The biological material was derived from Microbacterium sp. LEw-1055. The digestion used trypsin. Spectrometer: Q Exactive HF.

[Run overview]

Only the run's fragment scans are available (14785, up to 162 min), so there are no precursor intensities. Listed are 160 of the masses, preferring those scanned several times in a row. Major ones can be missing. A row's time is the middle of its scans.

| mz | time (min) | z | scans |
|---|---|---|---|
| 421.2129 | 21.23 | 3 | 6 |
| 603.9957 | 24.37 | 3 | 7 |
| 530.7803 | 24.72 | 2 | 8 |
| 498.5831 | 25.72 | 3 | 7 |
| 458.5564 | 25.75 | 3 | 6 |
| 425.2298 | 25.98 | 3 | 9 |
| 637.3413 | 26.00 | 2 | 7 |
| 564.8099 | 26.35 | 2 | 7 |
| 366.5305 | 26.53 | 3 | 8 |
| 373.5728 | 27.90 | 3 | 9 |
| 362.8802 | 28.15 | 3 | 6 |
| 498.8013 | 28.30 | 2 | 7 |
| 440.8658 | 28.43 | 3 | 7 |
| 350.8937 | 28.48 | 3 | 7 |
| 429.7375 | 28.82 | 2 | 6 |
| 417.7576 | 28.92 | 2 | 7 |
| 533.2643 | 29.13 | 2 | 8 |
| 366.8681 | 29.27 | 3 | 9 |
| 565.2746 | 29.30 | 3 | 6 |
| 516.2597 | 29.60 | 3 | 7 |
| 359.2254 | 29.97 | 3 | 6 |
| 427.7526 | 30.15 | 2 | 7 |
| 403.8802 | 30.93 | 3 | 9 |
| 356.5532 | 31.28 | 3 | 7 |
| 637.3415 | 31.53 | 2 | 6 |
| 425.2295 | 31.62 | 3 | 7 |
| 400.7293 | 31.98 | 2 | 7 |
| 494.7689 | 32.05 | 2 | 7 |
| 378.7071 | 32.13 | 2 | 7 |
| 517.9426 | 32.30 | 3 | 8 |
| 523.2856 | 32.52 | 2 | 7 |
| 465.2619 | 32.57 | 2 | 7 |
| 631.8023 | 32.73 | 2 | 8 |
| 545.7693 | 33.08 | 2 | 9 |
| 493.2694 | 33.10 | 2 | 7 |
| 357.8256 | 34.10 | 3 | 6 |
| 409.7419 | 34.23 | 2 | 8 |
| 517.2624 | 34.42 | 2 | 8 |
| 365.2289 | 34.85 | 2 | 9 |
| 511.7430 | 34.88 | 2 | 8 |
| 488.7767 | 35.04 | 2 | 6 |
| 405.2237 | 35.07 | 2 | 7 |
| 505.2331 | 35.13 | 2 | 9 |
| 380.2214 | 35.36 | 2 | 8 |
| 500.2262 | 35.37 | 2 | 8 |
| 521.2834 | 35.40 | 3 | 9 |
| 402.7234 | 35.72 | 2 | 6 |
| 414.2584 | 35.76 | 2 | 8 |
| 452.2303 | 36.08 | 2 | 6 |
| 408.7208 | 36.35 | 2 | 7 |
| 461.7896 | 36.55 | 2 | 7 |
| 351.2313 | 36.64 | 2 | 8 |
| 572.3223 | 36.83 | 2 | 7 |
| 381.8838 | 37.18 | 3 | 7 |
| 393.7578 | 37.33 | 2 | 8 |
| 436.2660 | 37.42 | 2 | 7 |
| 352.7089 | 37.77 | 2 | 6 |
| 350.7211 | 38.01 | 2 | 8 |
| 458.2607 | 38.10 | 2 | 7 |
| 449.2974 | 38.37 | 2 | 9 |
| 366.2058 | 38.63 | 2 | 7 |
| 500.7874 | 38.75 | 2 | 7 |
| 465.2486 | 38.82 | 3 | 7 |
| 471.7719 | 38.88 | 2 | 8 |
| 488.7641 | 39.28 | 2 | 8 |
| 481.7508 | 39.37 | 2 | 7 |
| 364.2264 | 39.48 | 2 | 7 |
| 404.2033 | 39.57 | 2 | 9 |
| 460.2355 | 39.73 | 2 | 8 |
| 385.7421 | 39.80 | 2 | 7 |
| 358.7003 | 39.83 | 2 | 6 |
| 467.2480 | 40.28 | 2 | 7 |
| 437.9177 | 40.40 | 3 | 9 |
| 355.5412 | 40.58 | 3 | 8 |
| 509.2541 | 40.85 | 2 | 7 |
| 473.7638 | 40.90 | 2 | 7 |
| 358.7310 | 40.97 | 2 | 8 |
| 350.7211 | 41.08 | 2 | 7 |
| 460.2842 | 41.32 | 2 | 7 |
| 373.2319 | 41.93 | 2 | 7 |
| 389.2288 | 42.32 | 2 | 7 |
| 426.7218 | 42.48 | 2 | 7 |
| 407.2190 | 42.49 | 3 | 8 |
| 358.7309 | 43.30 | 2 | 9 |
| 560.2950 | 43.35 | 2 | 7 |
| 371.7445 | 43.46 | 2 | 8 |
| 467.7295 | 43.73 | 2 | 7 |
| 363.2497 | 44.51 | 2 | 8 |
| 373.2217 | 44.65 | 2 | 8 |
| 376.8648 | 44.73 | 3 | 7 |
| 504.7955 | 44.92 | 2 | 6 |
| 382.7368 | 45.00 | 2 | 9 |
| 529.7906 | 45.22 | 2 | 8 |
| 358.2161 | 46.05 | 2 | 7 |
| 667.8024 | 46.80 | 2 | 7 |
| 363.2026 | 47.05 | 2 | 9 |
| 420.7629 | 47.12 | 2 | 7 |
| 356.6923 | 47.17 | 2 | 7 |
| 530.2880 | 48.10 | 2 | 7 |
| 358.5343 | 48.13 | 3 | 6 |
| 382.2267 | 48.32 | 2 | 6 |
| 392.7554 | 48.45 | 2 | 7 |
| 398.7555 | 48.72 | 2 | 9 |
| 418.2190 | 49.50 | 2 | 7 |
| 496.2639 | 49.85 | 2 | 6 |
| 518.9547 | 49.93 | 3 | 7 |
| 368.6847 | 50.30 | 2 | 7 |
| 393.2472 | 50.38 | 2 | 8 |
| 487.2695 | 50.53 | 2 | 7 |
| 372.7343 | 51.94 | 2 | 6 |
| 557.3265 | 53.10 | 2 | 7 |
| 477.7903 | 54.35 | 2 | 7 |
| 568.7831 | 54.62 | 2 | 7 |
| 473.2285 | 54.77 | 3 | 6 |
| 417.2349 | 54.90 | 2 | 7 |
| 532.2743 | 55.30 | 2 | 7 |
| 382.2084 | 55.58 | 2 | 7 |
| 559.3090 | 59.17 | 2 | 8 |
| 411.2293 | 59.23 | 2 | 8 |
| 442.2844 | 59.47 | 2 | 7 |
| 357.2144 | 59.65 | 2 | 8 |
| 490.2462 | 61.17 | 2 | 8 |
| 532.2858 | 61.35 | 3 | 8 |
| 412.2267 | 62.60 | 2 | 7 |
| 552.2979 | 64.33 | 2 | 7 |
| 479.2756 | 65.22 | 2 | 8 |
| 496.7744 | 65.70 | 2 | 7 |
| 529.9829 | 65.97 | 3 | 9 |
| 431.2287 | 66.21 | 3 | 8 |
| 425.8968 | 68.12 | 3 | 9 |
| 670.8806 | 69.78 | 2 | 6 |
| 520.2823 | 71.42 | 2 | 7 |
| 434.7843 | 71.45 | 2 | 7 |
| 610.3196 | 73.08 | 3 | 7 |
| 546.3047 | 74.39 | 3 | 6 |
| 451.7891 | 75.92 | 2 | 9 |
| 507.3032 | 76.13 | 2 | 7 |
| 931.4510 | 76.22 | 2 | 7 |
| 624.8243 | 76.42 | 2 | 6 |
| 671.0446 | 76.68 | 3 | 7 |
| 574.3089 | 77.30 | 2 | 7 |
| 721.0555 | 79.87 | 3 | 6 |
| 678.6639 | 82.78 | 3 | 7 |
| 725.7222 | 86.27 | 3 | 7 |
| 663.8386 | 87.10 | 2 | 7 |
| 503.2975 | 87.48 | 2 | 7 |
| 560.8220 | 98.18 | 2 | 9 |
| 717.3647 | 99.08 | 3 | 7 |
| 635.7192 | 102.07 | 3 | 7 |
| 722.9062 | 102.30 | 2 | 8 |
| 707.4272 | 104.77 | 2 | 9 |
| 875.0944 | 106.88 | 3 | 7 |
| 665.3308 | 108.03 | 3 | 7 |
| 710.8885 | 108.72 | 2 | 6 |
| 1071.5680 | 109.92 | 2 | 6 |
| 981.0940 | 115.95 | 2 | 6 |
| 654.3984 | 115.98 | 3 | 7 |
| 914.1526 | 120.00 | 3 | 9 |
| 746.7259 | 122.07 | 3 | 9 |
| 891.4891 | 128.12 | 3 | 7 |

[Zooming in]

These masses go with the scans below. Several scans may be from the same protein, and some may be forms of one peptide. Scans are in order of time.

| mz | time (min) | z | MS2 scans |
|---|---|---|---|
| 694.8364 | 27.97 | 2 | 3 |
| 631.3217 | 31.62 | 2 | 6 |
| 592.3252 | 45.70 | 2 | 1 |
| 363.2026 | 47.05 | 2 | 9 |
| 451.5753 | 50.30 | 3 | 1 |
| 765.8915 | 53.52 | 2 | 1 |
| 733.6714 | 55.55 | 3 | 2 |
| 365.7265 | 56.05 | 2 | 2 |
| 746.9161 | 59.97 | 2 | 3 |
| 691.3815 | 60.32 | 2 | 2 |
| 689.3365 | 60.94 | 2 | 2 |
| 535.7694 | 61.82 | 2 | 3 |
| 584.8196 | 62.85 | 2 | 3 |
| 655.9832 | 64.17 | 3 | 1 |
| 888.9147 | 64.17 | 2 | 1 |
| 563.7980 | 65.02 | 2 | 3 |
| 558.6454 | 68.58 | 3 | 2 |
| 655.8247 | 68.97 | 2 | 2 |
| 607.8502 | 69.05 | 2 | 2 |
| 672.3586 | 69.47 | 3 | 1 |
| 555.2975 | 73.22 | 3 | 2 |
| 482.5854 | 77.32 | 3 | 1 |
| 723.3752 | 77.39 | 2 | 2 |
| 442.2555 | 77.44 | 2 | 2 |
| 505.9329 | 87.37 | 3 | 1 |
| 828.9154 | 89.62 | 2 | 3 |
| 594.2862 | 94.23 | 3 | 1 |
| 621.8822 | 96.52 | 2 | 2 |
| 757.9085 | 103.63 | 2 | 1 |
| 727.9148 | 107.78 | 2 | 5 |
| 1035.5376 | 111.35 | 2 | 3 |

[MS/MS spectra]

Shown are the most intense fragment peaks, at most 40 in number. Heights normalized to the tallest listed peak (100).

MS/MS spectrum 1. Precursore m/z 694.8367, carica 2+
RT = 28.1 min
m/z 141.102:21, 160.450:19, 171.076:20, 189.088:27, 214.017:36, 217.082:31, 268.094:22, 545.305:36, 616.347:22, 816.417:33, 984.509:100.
Putative peptide: DTSTPAEAAPTTAR, probability 90%
Fragment annotation: 545.305 -> y5, 616.347 -> y6, 816.417 -> y8, 984.509 -> y10, 217.082 -> b2, 189.088 -> a2

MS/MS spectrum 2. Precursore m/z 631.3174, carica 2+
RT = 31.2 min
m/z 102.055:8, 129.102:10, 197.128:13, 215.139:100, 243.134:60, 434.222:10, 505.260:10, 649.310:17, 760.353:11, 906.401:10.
Putative peptide: ELLEQGSAGTEK, probability 90%
Fragment annotation: 434.222 -> y4, 505.260 -> y5, 649.310 -> y7, 906.401 -> y9, 243.134 -> b2, 129.102 -> y1-H2O, 760.353 -> y8-NH3, 102.055 -> a1, 215.139 -> a2

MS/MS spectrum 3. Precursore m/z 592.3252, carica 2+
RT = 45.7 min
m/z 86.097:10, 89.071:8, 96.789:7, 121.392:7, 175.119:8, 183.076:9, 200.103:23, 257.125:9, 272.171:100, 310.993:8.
Putative peptide: AQGIGATVVDPR, probability 90%
Fragment annotation: 175.119 -> y1, 272.171 -> y2, 200.103 -> b2, 257.125 -> b3, 183.076 -> b2-NH3, 86.097 -> imm(L/I)

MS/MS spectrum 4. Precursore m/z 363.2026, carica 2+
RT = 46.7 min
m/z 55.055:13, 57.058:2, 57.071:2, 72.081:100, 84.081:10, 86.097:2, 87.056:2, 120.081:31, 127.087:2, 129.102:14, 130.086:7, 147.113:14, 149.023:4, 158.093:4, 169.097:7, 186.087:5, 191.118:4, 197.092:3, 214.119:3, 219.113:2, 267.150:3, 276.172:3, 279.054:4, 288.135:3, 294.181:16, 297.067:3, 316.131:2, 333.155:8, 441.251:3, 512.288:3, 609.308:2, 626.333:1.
Putative peptide: no confident match

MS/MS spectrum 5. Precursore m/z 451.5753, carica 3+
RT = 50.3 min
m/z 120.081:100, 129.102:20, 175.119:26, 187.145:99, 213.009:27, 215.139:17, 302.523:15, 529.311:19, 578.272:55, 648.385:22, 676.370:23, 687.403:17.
Putative peptide: RTSIAFVGGMSAR, probability 90%
Fragment annotation: 175.119 -> y1, 578.272 -> y6, 529.311 -> b5, 676.370 -> b6, 648.385 -> a6, 120.081 -> imm(F)

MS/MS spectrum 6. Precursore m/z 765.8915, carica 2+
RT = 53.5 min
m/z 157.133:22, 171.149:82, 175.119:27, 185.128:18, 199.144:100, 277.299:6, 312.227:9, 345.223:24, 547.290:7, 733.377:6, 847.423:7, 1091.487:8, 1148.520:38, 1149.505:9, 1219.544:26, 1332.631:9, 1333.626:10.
Putative peptide: VVIAGDENSVSDAVR, probability 99%
Fragment annotation: 175.119 -> y1, 345.223 -> y3, 547.290 -> y5, 733.377 -> y7, 847.423 -> y8, 1091.487 -> y10, 1148.520 -> y11, 1219.544 -> y12, 1332.631 -> y13, 199.144 -> b2, 312.227 -> b3, 171.149 -> a2, 157.133 -> IA-CO internal, 185.128 -> IA internal, 1333.626 -> y13 iso1

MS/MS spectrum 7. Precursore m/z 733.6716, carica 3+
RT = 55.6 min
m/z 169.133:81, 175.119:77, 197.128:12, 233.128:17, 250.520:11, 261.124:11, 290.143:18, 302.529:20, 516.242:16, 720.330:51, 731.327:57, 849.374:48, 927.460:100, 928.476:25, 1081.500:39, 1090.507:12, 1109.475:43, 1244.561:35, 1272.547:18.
Putative peptide: FATREDEPYYPVNTPEDR, probability 90%
Fragment annotation: 175.119 -> y1, 290.143 -> y2, 516.242 -> y4, 731.327 -> y6, 927.460 -> y8, 1090.507 -> y9, 720.330 -> b6, 849.374 -> b7, 1109.475 -> b9, 1272.547 -> b10, 1244.561 -> a10, 169.133 -> PV-CO internal, 197.128 -> PV internal, 233.128 -> PY-CO internal, 261.124 -> PY internal

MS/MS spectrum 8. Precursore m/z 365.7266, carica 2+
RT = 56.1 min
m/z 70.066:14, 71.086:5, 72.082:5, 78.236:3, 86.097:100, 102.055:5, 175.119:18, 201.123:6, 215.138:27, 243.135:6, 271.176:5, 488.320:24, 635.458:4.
Putative peptide: TLALANK, probability 55%; else something unlisted, probability 45%
Protein: 1-deoxy-D-xylulose 5-phosphate reductoisomerase (dxr, A0A147EXT5, Microbacterium testaceum), if the peptide is right
Fragment annotation: 215.138 -> b2, 86.097 -> imm(L/I)

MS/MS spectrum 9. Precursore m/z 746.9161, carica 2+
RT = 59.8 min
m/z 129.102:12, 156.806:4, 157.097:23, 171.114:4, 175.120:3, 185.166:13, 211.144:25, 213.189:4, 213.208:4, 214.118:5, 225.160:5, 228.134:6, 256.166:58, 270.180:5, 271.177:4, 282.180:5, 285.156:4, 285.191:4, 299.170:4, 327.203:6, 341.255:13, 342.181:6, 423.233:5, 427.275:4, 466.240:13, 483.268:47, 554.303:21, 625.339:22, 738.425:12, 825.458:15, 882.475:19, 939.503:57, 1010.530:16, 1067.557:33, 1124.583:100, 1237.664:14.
Putative peptide: VGVIGGAGGSLAAPGGPR, probability 99%
Fragment annotation: 175.120 -> y1, 483.268 -> y5, 554.303 -> y6, 625.339 -> y7, 738.425 -> y8, 825.458 -> y9, 882.475 -> y10, 939.503 -> y11, 1010.530 -> y12, 1067.557 -> y13, 1124.583 -> y14, 1237.664 -> y15, 157.097 -> b2, 256.166 -> b3, 466.240 -> y5-NH3, 129.102 -> a2, 171.114 -> IG internal, 228.134 -> IGG internal, 270.180 -> GVI internal, 299.170 -> IGGA internal, 327.203 -> GVIG internal

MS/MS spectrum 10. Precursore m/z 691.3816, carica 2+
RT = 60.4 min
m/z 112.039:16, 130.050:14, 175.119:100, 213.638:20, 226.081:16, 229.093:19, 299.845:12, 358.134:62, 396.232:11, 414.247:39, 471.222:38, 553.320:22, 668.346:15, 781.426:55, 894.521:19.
Putative peptide: (+42.01)-SNNLLLDRPAAR, probability 90%
Fragment annotation: 175.119 -> y1, 414.247 -> y4, 130.050 -> b1, 358.134 -> b3, 471.222 -> b4, 553.320 -> y5-NH3, 668.346 -> y6-NH3, 781.426 -> y7-NH3, 894.521 -> y8-NH3, 226.081 -> b2-H2O, 229.093 -> NN internal

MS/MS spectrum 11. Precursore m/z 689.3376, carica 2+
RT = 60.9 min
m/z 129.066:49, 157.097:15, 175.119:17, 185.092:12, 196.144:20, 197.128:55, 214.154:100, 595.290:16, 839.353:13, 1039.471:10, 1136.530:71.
Putative peptide: QIPSIEDEYAGR, probability 90%
Fragment annotation: 175.119 -> y1, 595.290 -> y5, 839.353 -> y7, 1039.471 -> y9, 1136.530 -> y10, 214.154 -> a2, 129.066 -> AG internal, 157.097 -> PS-CO internal, 185.092 -> PS internal

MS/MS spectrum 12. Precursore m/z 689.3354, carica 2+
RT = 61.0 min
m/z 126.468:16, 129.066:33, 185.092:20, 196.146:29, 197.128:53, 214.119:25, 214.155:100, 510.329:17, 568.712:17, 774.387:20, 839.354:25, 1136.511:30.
Putative peptide: QIPSIEDEYAGR, probability 60%; else something unlisted, probability 40%
Fragment annotation: 839.354 -> y7, 1136.511 -> y10, 214.155 -> a2, 129.066 -> AG internal, 185.092 -> PS internal

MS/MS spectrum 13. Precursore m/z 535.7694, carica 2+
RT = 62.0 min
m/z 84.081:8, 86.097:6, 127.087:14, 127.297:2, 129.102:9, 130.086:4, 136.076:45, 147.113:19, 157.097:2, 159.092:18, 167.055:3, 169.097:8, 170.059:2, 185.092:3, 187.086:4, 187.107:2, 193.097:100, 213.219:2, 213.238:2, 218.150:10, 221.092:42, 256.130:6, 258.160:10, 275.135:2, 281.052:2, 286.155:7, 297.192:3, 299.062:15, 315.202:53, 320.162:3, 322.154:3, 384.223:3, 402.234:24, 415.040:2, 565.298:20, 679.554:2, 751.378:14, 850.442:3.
Putative peptide: GYVWYSPAK, probability 99%
Protein: Alpha-glucoside ABC transporter substrate-binding protein (aglE, A0A4Y3QSK2, Microbacterium testaceum)
Fragment annotation: 147.113 -> y1, 218.150 -> y2, 315.202 -> y3, 402.234 -> y4, 565.298 -> y5, 751.378 -> y6, 850.442 -> y7, 221.092 -> b2, 320.162 -> b3, 129.102 -> y1-H2O, 130.086 -> y1-NH3, 297.192 -> y3-H2O, 384.223 -> y4-H2O, 193.097 -> a2, 157.097 -> SP-CO internal, 169.097 -> PA internal, 185.092 -> SP internal, 256.130 -> SPA internal, 258.160 -> VW-CO internal, 286.155 -> VW internal, 84.081 -> imm(K-NH3), 136.076 -> imm(Y), 159.092 -> imm(W)

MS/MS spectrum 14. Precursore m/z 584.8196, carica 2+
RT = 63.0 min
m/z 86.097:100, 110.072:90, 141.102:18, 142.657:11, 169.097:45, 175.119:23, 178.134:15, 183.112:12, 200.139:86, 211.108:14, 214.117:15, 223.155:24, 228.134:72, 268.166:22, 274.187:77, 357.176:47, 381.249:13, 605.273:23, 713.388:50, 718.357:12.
Putative peptide: NLEVPINDVR, probability 99%
Fragment annotation: 175.119 -> y1, 274.187 -> y2, 713.388 -> y6, 228.134 -> b2, 357.176 -> b3, 211.108 -> b2-NH3, 200.139 -> a2, 86.097 -> imm(L/I)

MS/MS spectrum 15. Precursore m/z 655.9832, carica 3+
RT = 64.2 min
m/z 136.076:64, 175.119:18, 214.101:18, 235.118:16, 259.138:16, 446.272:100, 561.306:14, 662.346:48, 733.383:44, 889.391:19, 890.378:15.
Putative peptide: GGTPHFEYVSSAATDGLTR, probability 90%
Fragment annotation: 175.119 -> y1, 446.272 -> y4, 561.306 -> y5, 662.346 -> y6, 733.383 -> y7, 889.391 -> b8, 259.138 -> y2-NH3, 235.118 -> PH internal, 136.076 -> imm(Y)

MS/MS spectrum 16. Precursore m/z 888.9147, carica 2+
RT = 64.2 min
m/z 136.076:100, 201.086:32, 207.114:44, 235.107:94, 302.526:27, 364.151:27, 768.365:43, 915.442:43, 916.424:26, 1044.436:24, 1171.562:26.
Putative peptide: YAELEQQFGSSAYQR, probability 90%
Fragment annotation: 768.365 -> y7, 915.442 -> y8, 1171.562 -> y10, 235.107 -> b2, 364.151 -> b3, 207.114 -> a2, 201.086 -> AE internal, 136.076 -> imm(Y)

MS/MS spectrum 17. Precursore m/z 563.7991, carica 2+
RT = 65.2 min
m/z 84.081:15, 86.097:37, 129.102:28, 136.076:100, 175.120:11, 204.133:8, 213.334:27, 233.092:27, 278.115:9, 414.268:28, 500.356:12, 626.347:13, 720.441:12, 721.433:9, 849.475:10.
Putative peptide: YNEGYVLLR, probability 99%
Fragment annotation: 175.120 -> y1, 500.356 -> y4, 720.441 -> y6, 849.475 -> y7, 278.115 -> b2, 86.097 -> imm(L/I), 136.076 -> imm(Y)

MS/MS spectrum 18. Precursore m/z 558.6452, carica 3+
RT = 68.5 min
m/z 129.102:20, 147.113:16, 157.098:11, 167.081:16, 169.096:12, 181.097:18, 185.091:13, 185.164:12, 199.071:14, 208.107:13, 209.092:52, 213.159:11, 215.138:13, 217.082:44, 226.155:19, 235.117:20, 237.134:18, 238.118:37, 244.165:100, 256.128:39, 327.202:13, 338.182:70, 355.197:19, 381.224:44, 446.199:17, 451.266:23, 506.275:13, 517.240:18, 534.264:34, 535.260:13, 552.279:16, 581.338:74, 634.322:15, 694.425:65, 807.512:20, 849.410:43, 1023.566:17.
Putative peptide: QPAPSAVSEILTVHPK, probability 99%
Fragment annotation: 147.113 -> y1, 244.165 -> y2, 381.224 -> y3, 581.338 -> y5, 694.425 -> y6, 807.512 -> y7, 1023.566 -> y9, 552.279 -> b6, 129.102 -> y1-H2O, 226.155 -> y2-H2O, 208.107 -> b2-H2O, 209.092 -> b2-NH3, 534.264 -> b6-H2O, 535.260 -> b6-NH3, 634.322 -> b7-NH3, 849.410 -> b9-H2O, 157.098 -> PS-CO internal, 167.081 -> PS-H2O internal, 169.096 -> PA internal, 185.091 -> PS internal, 199.071 -> SE-H2O internal, 215.138 -> LT internal, 217.082 -> SE internal, 235.117 -> HP internal, 237.134 -> VH internal, 238.118 -> APS-H2O internal, 256.128 -> APS internal, 338.182 -> TVH internal, 355.197 -> PSAV internal, 451.266 -> LTVH internal

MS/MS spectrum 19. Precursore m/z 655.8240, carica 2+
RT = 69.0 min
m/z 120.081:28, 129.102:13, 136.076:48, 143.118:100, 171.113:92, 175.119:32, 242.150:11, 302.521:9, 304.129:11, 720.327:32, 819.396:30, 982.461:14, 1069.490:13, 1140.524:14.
Putative peptide: AVASYVMDEVAR, probability 99%
Fragment annotation: 175.119 -> y1, 720.327 -> y6, 819.396 -> y7, 982.461 -> y8, 1069.490 -> y9, 1140.524 -> y10, 171.113 -> b2, 242.150 -> b3, 143.118 -> a2, 136.076 -> imm(Y)

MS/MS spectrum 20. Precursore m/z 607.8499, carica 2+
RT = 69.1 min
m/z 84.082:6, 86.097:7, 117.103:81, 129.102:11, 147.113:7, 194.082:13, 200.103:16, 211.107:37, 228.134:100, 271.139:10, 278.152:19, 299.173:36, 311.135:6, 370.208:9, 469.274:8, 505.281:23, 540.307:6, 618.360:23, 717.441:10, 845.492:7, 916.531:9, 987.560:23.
Putative peptide: VQAAGAVIGAVMK, probability 99%
Protein: Aspartyl/glutamyl-tRNA(Asn/Gln) amidotransferase subunit B (gatB, A0A2T7WN55, Microbacterium testaceum)
Fragment annotation: 147.113 -> y1, 278.152 -> y2, 505.281 -> y5, 618.360 -> y6, 717.441 -> y7, 845.492 -> y9, 916.531 -> y10, 987.560 -> y11, 228.134 -> b2, 299.173 -> b3, 370.208 -> b4, 129.102 -> y1-H2O, 211.107 -> b2-NH3, 200.103 -> QA internal, 271.139 -> QAA internal, 84.082 -> imm(K-NH3), 86.097 -> imm(L/I)

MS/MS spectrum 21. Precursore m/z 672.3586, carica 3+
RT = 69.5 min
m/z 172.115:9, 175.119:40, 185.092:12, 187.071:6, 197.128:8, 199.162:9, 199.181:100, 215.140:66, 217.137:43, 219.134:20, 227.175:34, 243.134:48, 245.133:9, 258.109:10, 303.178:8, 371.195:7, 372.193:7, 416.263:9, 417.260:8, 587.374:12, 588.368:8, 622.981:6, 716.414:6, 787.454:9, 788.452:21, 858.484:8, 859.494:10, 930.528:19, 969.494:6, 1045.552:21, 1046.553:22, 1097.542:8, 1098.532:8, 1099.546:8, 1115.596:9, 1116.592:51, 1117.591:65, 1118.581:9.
Putative peptide: unassigned

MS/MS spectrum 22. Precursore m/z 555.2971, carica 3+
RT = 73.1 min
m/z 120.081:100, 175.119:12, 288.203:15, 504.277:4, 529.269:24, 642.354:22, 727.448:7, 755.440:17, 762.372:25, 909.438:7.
Putative peptide: GTRVDLLFGSNSELR, probability 99%
Fragment annotation: 175.119 -> y1, 288.203 -> y2, 504.277 -> y4, 762.372 -> y7, 909.438 -> y8, 529.269 -> b5, 642.354 -> b6, 755.440 -> b7, 727.448 -> a7, 120.081 -> imm(F)

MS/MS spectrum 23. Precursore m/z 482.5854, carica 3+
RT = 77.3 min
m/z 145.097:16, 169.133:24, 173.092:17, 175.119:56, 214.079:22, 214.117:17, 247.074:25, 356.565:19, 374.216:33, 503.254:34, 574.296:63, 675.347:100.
Putative peptide: GGVIMDVVTAEQAR, probability 90%
Protein: Pyridoxal 5'-phosphate synthase subunit PdxS (pdxS, A0A147ETT6, Microbacterium testaceum)
Fragment annotation: 175.119 -> y1, 374.216 -> y3, 503.254 -> y4, 574.296 -> y5, 675.347 -> y6, 214.117 -> b3, 145.097 -> TA-CO internal, 173.092 -> TA internal, 247.074 -> MD internal

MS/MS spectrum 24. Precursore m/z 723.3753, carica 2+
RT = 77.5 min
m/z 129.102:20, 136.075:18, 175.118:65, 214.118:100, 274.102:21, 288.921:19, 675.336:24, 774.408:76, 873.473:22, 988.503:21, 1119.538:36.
The same neutral mass as scan 23, at another charge and at about the same time. Recurring here: that scan's b3, y1 and y6.
Putative peptide: GGVIMDVVTAEQAR, probability 99%
Protein: Pyridoxal 5'-phosphate synthase subunit PdxS (pdxS, A0A147ETT6, Microbacterium testaceum)
Fragment annotation: 175.118 -> y1, 675.336 -> y6, 774.408 -> y7, 873.473 -> y8, 988.503 -> y9, 1119.538 -> y10, 214.118 -> b3

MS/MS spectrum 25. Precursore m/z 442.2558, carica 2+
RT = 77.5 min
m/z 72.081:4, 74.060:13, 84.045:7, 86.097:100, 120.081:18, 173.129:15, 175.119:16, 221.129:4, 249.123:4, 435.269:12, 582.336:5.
Putative peptide: LSTFFLR, probability 95%
Fragment annotation: 175.119 -> y1, 435.269 -> y3, 582.336 -> y4, 173.129 -> a2, 221.129 -> TF-CO internal, 249.123 -> TF internal, 74.060 -> imm(T), 86.097 -> imm(L/I), 120.081 -> imm(F)

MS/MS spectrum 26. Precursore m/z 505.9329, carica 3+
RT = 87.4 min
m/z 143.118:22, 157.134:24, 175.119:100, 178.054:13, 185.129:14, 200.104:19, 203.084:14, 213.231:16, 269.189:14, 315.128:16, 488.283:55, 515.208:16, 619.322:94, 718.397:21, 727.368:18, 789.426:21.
Putative peptide: IAEDAGAVAVMALER, probability 90%
Protein: Pyridoxal 5'-phosphate synthase subunit PdxS (pdxS, A0A147ETT6, Microbacterium testaceum)
Fragment annotation: 175.119 -> y1, 488.283 -> y4, 619.322 -> y5, 718.397 -> y6, 789.426 -> y7, 185.129 -> b2, 727.368 -> b8, 157.134 -> a2, 200.104 -> AGA internal, 203.084 -> MA internal, 315.128 -> DAGA internal

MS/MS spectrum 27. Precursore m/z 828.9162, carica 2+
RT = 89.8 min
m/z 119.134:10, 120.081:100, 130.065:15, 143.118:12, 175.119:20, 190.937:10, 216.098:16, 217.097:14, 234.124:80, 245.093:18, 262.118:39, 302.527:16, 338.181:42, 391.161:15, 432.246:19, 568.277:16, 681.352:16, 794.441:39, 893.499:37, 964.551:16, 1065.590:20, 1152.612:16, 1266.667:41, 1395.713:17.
Putative peptide: NFENSTAVLLTEYR, probability 99%
Protein: Large ribosomal subunit protein uL10 (rplJ, A0A2T7WY59, Microbacterium testaceum)
Fragment annotation: 175.119 -> y1, 338.181 -> y2, 568.277 -> y4, 681.352 -> y5, 794.441 -> y6, 893.499 -> y7, 964.551 -> y8, 1065.590 -> y9, 1152.612 -> y10, 1266.667 -> y11, 1395.713 -> y12, 262.118 -> b2, 391.161 -> b3, 245.093 -> b2-NH3, 234.124 -> a2, 120.081 -> imm(F)

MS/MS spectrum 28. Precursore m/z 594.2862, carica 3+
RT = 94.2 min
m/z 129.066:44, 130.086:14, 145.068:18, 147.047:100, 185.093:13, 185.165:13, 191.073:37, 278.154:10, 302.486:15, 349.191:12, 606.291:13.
Putative peptide: GADPSLASSEFLQEAMK, probability 90%
Protein: Alpha-glucoside ABC transporter substrate-binding protein (aglE, A0A4Y3QSK2, Microbacterium testaceum)
Fragment annotation: 278.154 -> y2, 349.191 -> y3, 606.291 -> y5, 129.066 -> b2, 130.086 -> y1-NH3

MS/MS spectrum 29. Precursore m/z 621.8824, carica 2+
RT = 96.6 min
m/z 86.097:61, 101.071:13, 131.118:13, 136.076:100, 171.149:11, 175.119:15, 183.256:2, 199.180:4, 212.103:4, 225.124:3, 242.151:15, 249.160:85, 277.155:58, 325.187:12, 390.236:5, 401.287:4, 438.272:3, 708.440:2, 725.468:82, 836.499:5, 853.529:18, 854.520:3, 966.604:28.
Putative peptide: YLLQPNLLLR, probability 99%
Protein: Beta sliding clamp (DC432_04050, A0A2T7WUE1, Microbacterium testaceum)
Fragment annotation: 175.119 -> y1, 401.287 -> y3, 725.468 -> y6, 853.529 -> y7, 966.604 -> y8, 277.155 -> b2, 390.236 -> b3, 708.440 -> y6-NH3, 836.499 -> y7-NH3, 249.160 -> a2, 212.103 -> PN internal, 242.151 -> LQ internal, 325.187 -> PNL internal, 438.272 -> PNLL internal, 86.097 -> imm(L/I), 101.071 -> imm(Q), 136.076 -> imm(Y)

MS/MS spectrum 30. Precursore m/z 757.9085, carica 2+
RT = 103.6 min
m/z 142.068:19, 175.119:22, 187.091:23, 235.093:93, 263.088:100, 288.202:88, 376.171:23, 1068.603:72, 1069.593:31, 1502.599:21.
Putative peptide: MMIAPAVELGVDLR, probability 90%
Fragment annotation: 175.119 -> y1, 288.202 -> y2, 1068.603 -> y10, 263.088 -> b2, 376.171 -> b3, 235.093 -> a2

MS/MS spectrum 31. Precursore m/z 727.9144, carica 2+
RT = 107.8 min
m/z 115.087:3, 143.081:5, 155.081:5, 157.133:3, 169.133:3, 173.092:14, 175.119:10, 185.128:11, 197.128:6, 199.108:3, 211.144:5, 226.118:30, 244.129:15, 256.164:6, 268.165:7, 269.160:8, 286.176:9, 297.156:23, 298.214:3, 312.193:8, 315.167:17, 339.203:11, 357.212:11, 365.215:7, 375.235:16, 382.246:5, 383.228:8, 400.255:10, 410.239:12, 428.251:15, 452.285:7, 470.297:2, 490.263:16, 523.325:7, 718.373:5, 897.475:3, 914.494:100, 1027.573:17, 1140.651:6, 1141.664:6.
Putative peptide: AATALLPVLDDLSR, probability 99%
Fragment annotation: 175.119 -> y1, 375.235 -> y3, 490.263 -> y4, 718.373 -> y6, 914.494 -> y8, 1027.573 -> y9, 143.081 -> b2, 244.129 -> b3, 315.167 -> b4, 428.251 -> b5, 897.475 -> y8-NH3, 226.118 -> b3-H2O, 297.156 -> b4-H2O, 410.239 -> b5-H2O, 523.325 -> b6-H2O, 115.087 -> a2, 400.255 -> a5, 155.081 -> AT-H2O internal, 157.133 -> AL-CO internal, 169.133 -> PV-CO internal, 173.092 -> AT internal, 185.128 -> AL internal, 197.128 -> PV internal, 211.144 -> LP internal, 268.165 -> TAL-H2O internal, 286.176 -> TAL internal, 298.214 -> ALL internal, 357.212 -> ATAL internal

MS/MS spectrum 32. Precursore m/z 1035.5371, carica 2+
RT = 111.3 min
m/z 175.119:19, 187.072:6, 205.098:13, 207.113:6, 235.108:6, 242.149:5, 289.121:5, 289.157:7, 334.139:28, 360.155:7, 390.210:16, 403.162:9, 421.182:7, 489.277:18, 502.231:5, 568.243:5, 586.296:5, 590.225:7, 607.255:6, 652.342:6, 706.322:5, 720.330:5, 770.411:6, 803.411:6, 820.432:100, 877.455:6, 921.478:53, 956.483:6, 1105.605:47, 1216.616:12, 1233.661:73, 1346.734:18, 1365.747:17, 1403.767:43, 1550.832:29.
Putative peptide: VSFGEFGIQALTPAYVTNR, probability 99%
Protein: Large ribosomal subunit protein uL16 (rplP, A0A147F4W9, Microbacterium testaceum)
Fragment annotation: 175.119 -> y1, 390.210 -> y3, 489.277 -> y4, 652.342 -> y5, 820.432 -> y7, 921.478 -> y8, 1105.605 -> y10, 1233.661 -> y11, 1346.734 -> y12, 1403.767 -> y13, 1550.832 -> y14, 803.411 -> y7-NH3, 502.231 -> b5-H2O, 706.322 -> b7-H2O, 187.072 -> GE internal, 205.098 -> FG internal, 207.113 -> SF-CO internal, 235.108 -> SF internal, 242.149 -> IQ internal, 334.139 -> FGE internal

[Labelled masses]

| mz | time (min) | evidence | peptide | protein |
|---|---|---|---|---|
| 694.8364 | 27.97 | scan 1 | DTSTPAEAAPTTAR | - |
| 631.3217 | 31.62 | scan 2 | ELLEQGSAGTEK | - |
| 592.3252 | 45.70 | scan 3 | AQGIGATVVDPR | - |
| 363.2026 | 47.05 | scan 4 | not assigned | - |
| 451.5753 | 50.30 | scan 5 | RTSIAFVGGMSAR | - |
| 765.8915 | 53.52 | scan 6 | VVIAGDENSVSDAVR | - |
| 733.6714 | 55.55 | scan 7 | FATREDEPYYPVNTPEDR | - |
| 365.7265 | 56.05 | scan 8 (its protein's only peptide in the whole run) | TLALANK (uncertain) | dxr, if the peptide is right (rests on one peptide) |
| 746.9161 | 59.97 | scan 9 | VGVIGGAGGSLAAPGGPR | - |
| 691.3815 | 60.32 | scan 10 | (+42.01)-SNNLLLDRPAAR | - |
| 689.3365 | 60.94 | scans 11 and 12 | QIPSIEDEYAGR | - |
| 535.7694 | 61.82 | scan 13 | GYVWYSPAK | aglE |
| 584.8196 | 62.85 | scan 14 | NLEVPINDVR | - |
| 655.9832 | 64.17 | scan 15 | GGTPHFEYVSSAATDGLTR | - |
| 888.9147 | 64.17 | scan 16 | YAELEQQFGSSAYQR | - |
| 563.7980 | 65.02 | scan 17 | YNEGYVLLR | - |
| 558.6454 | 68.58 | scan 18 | QPAPSAVSEILTVHPK | - |
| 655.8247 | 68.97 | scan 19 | AVASYVMDEVAR | - |
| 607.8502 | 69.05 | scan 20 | VQAAGAVIGAVMK | gatB |
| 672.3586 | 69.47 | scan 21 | not assigned | - |
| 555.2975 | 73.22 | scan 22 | GTRVDLLFGSNSELR | - |
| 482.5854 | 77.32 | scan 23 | GGVIMDVVTAEQAR | pdxS |
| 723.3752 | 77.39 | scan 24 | GGVIMDVVTAEQAR | pdxS |
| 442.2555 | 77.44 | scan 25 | LSTFFLR | - |
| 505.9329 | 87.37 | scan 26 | IAEDAGAVAVMALER | pdxS |
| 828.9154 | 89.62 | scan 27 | NFENSTAVLLTEYR | rplJ |
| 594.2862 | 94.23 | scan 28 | GADPSLASSEFLQEAMK | aglE |
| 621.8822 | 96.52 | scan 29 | YLLQPNLLLR | Beta sliding clamp (A0A2T7WUE1) |
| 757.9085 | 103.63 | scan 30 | MMIAPAVELGVDLR | - |
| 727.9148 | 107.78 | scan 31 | AATALLPVLDDLSR | - |
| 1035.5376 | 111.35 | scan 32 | VSFGEFGIQALTPAYVTNR | rplP |

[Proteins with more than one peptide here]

- Scans 13 and 28: 2 peptides of Alpha-glucoside ABC transporter substrate-binding protein (aglE, A0A4Y3QSK2, Microbacterium testaceum). These scans cover residues 154-162 and 374-390 of its 442 residues.
- Scans 23, 24 and 26: 2 peptides of Pyridoxal 5'-phosphate synthase subunit PdxS (pdxS, A0A147ETT6, Microbacterium testaceum). These scans cover residues 19-47 of its 294 residues.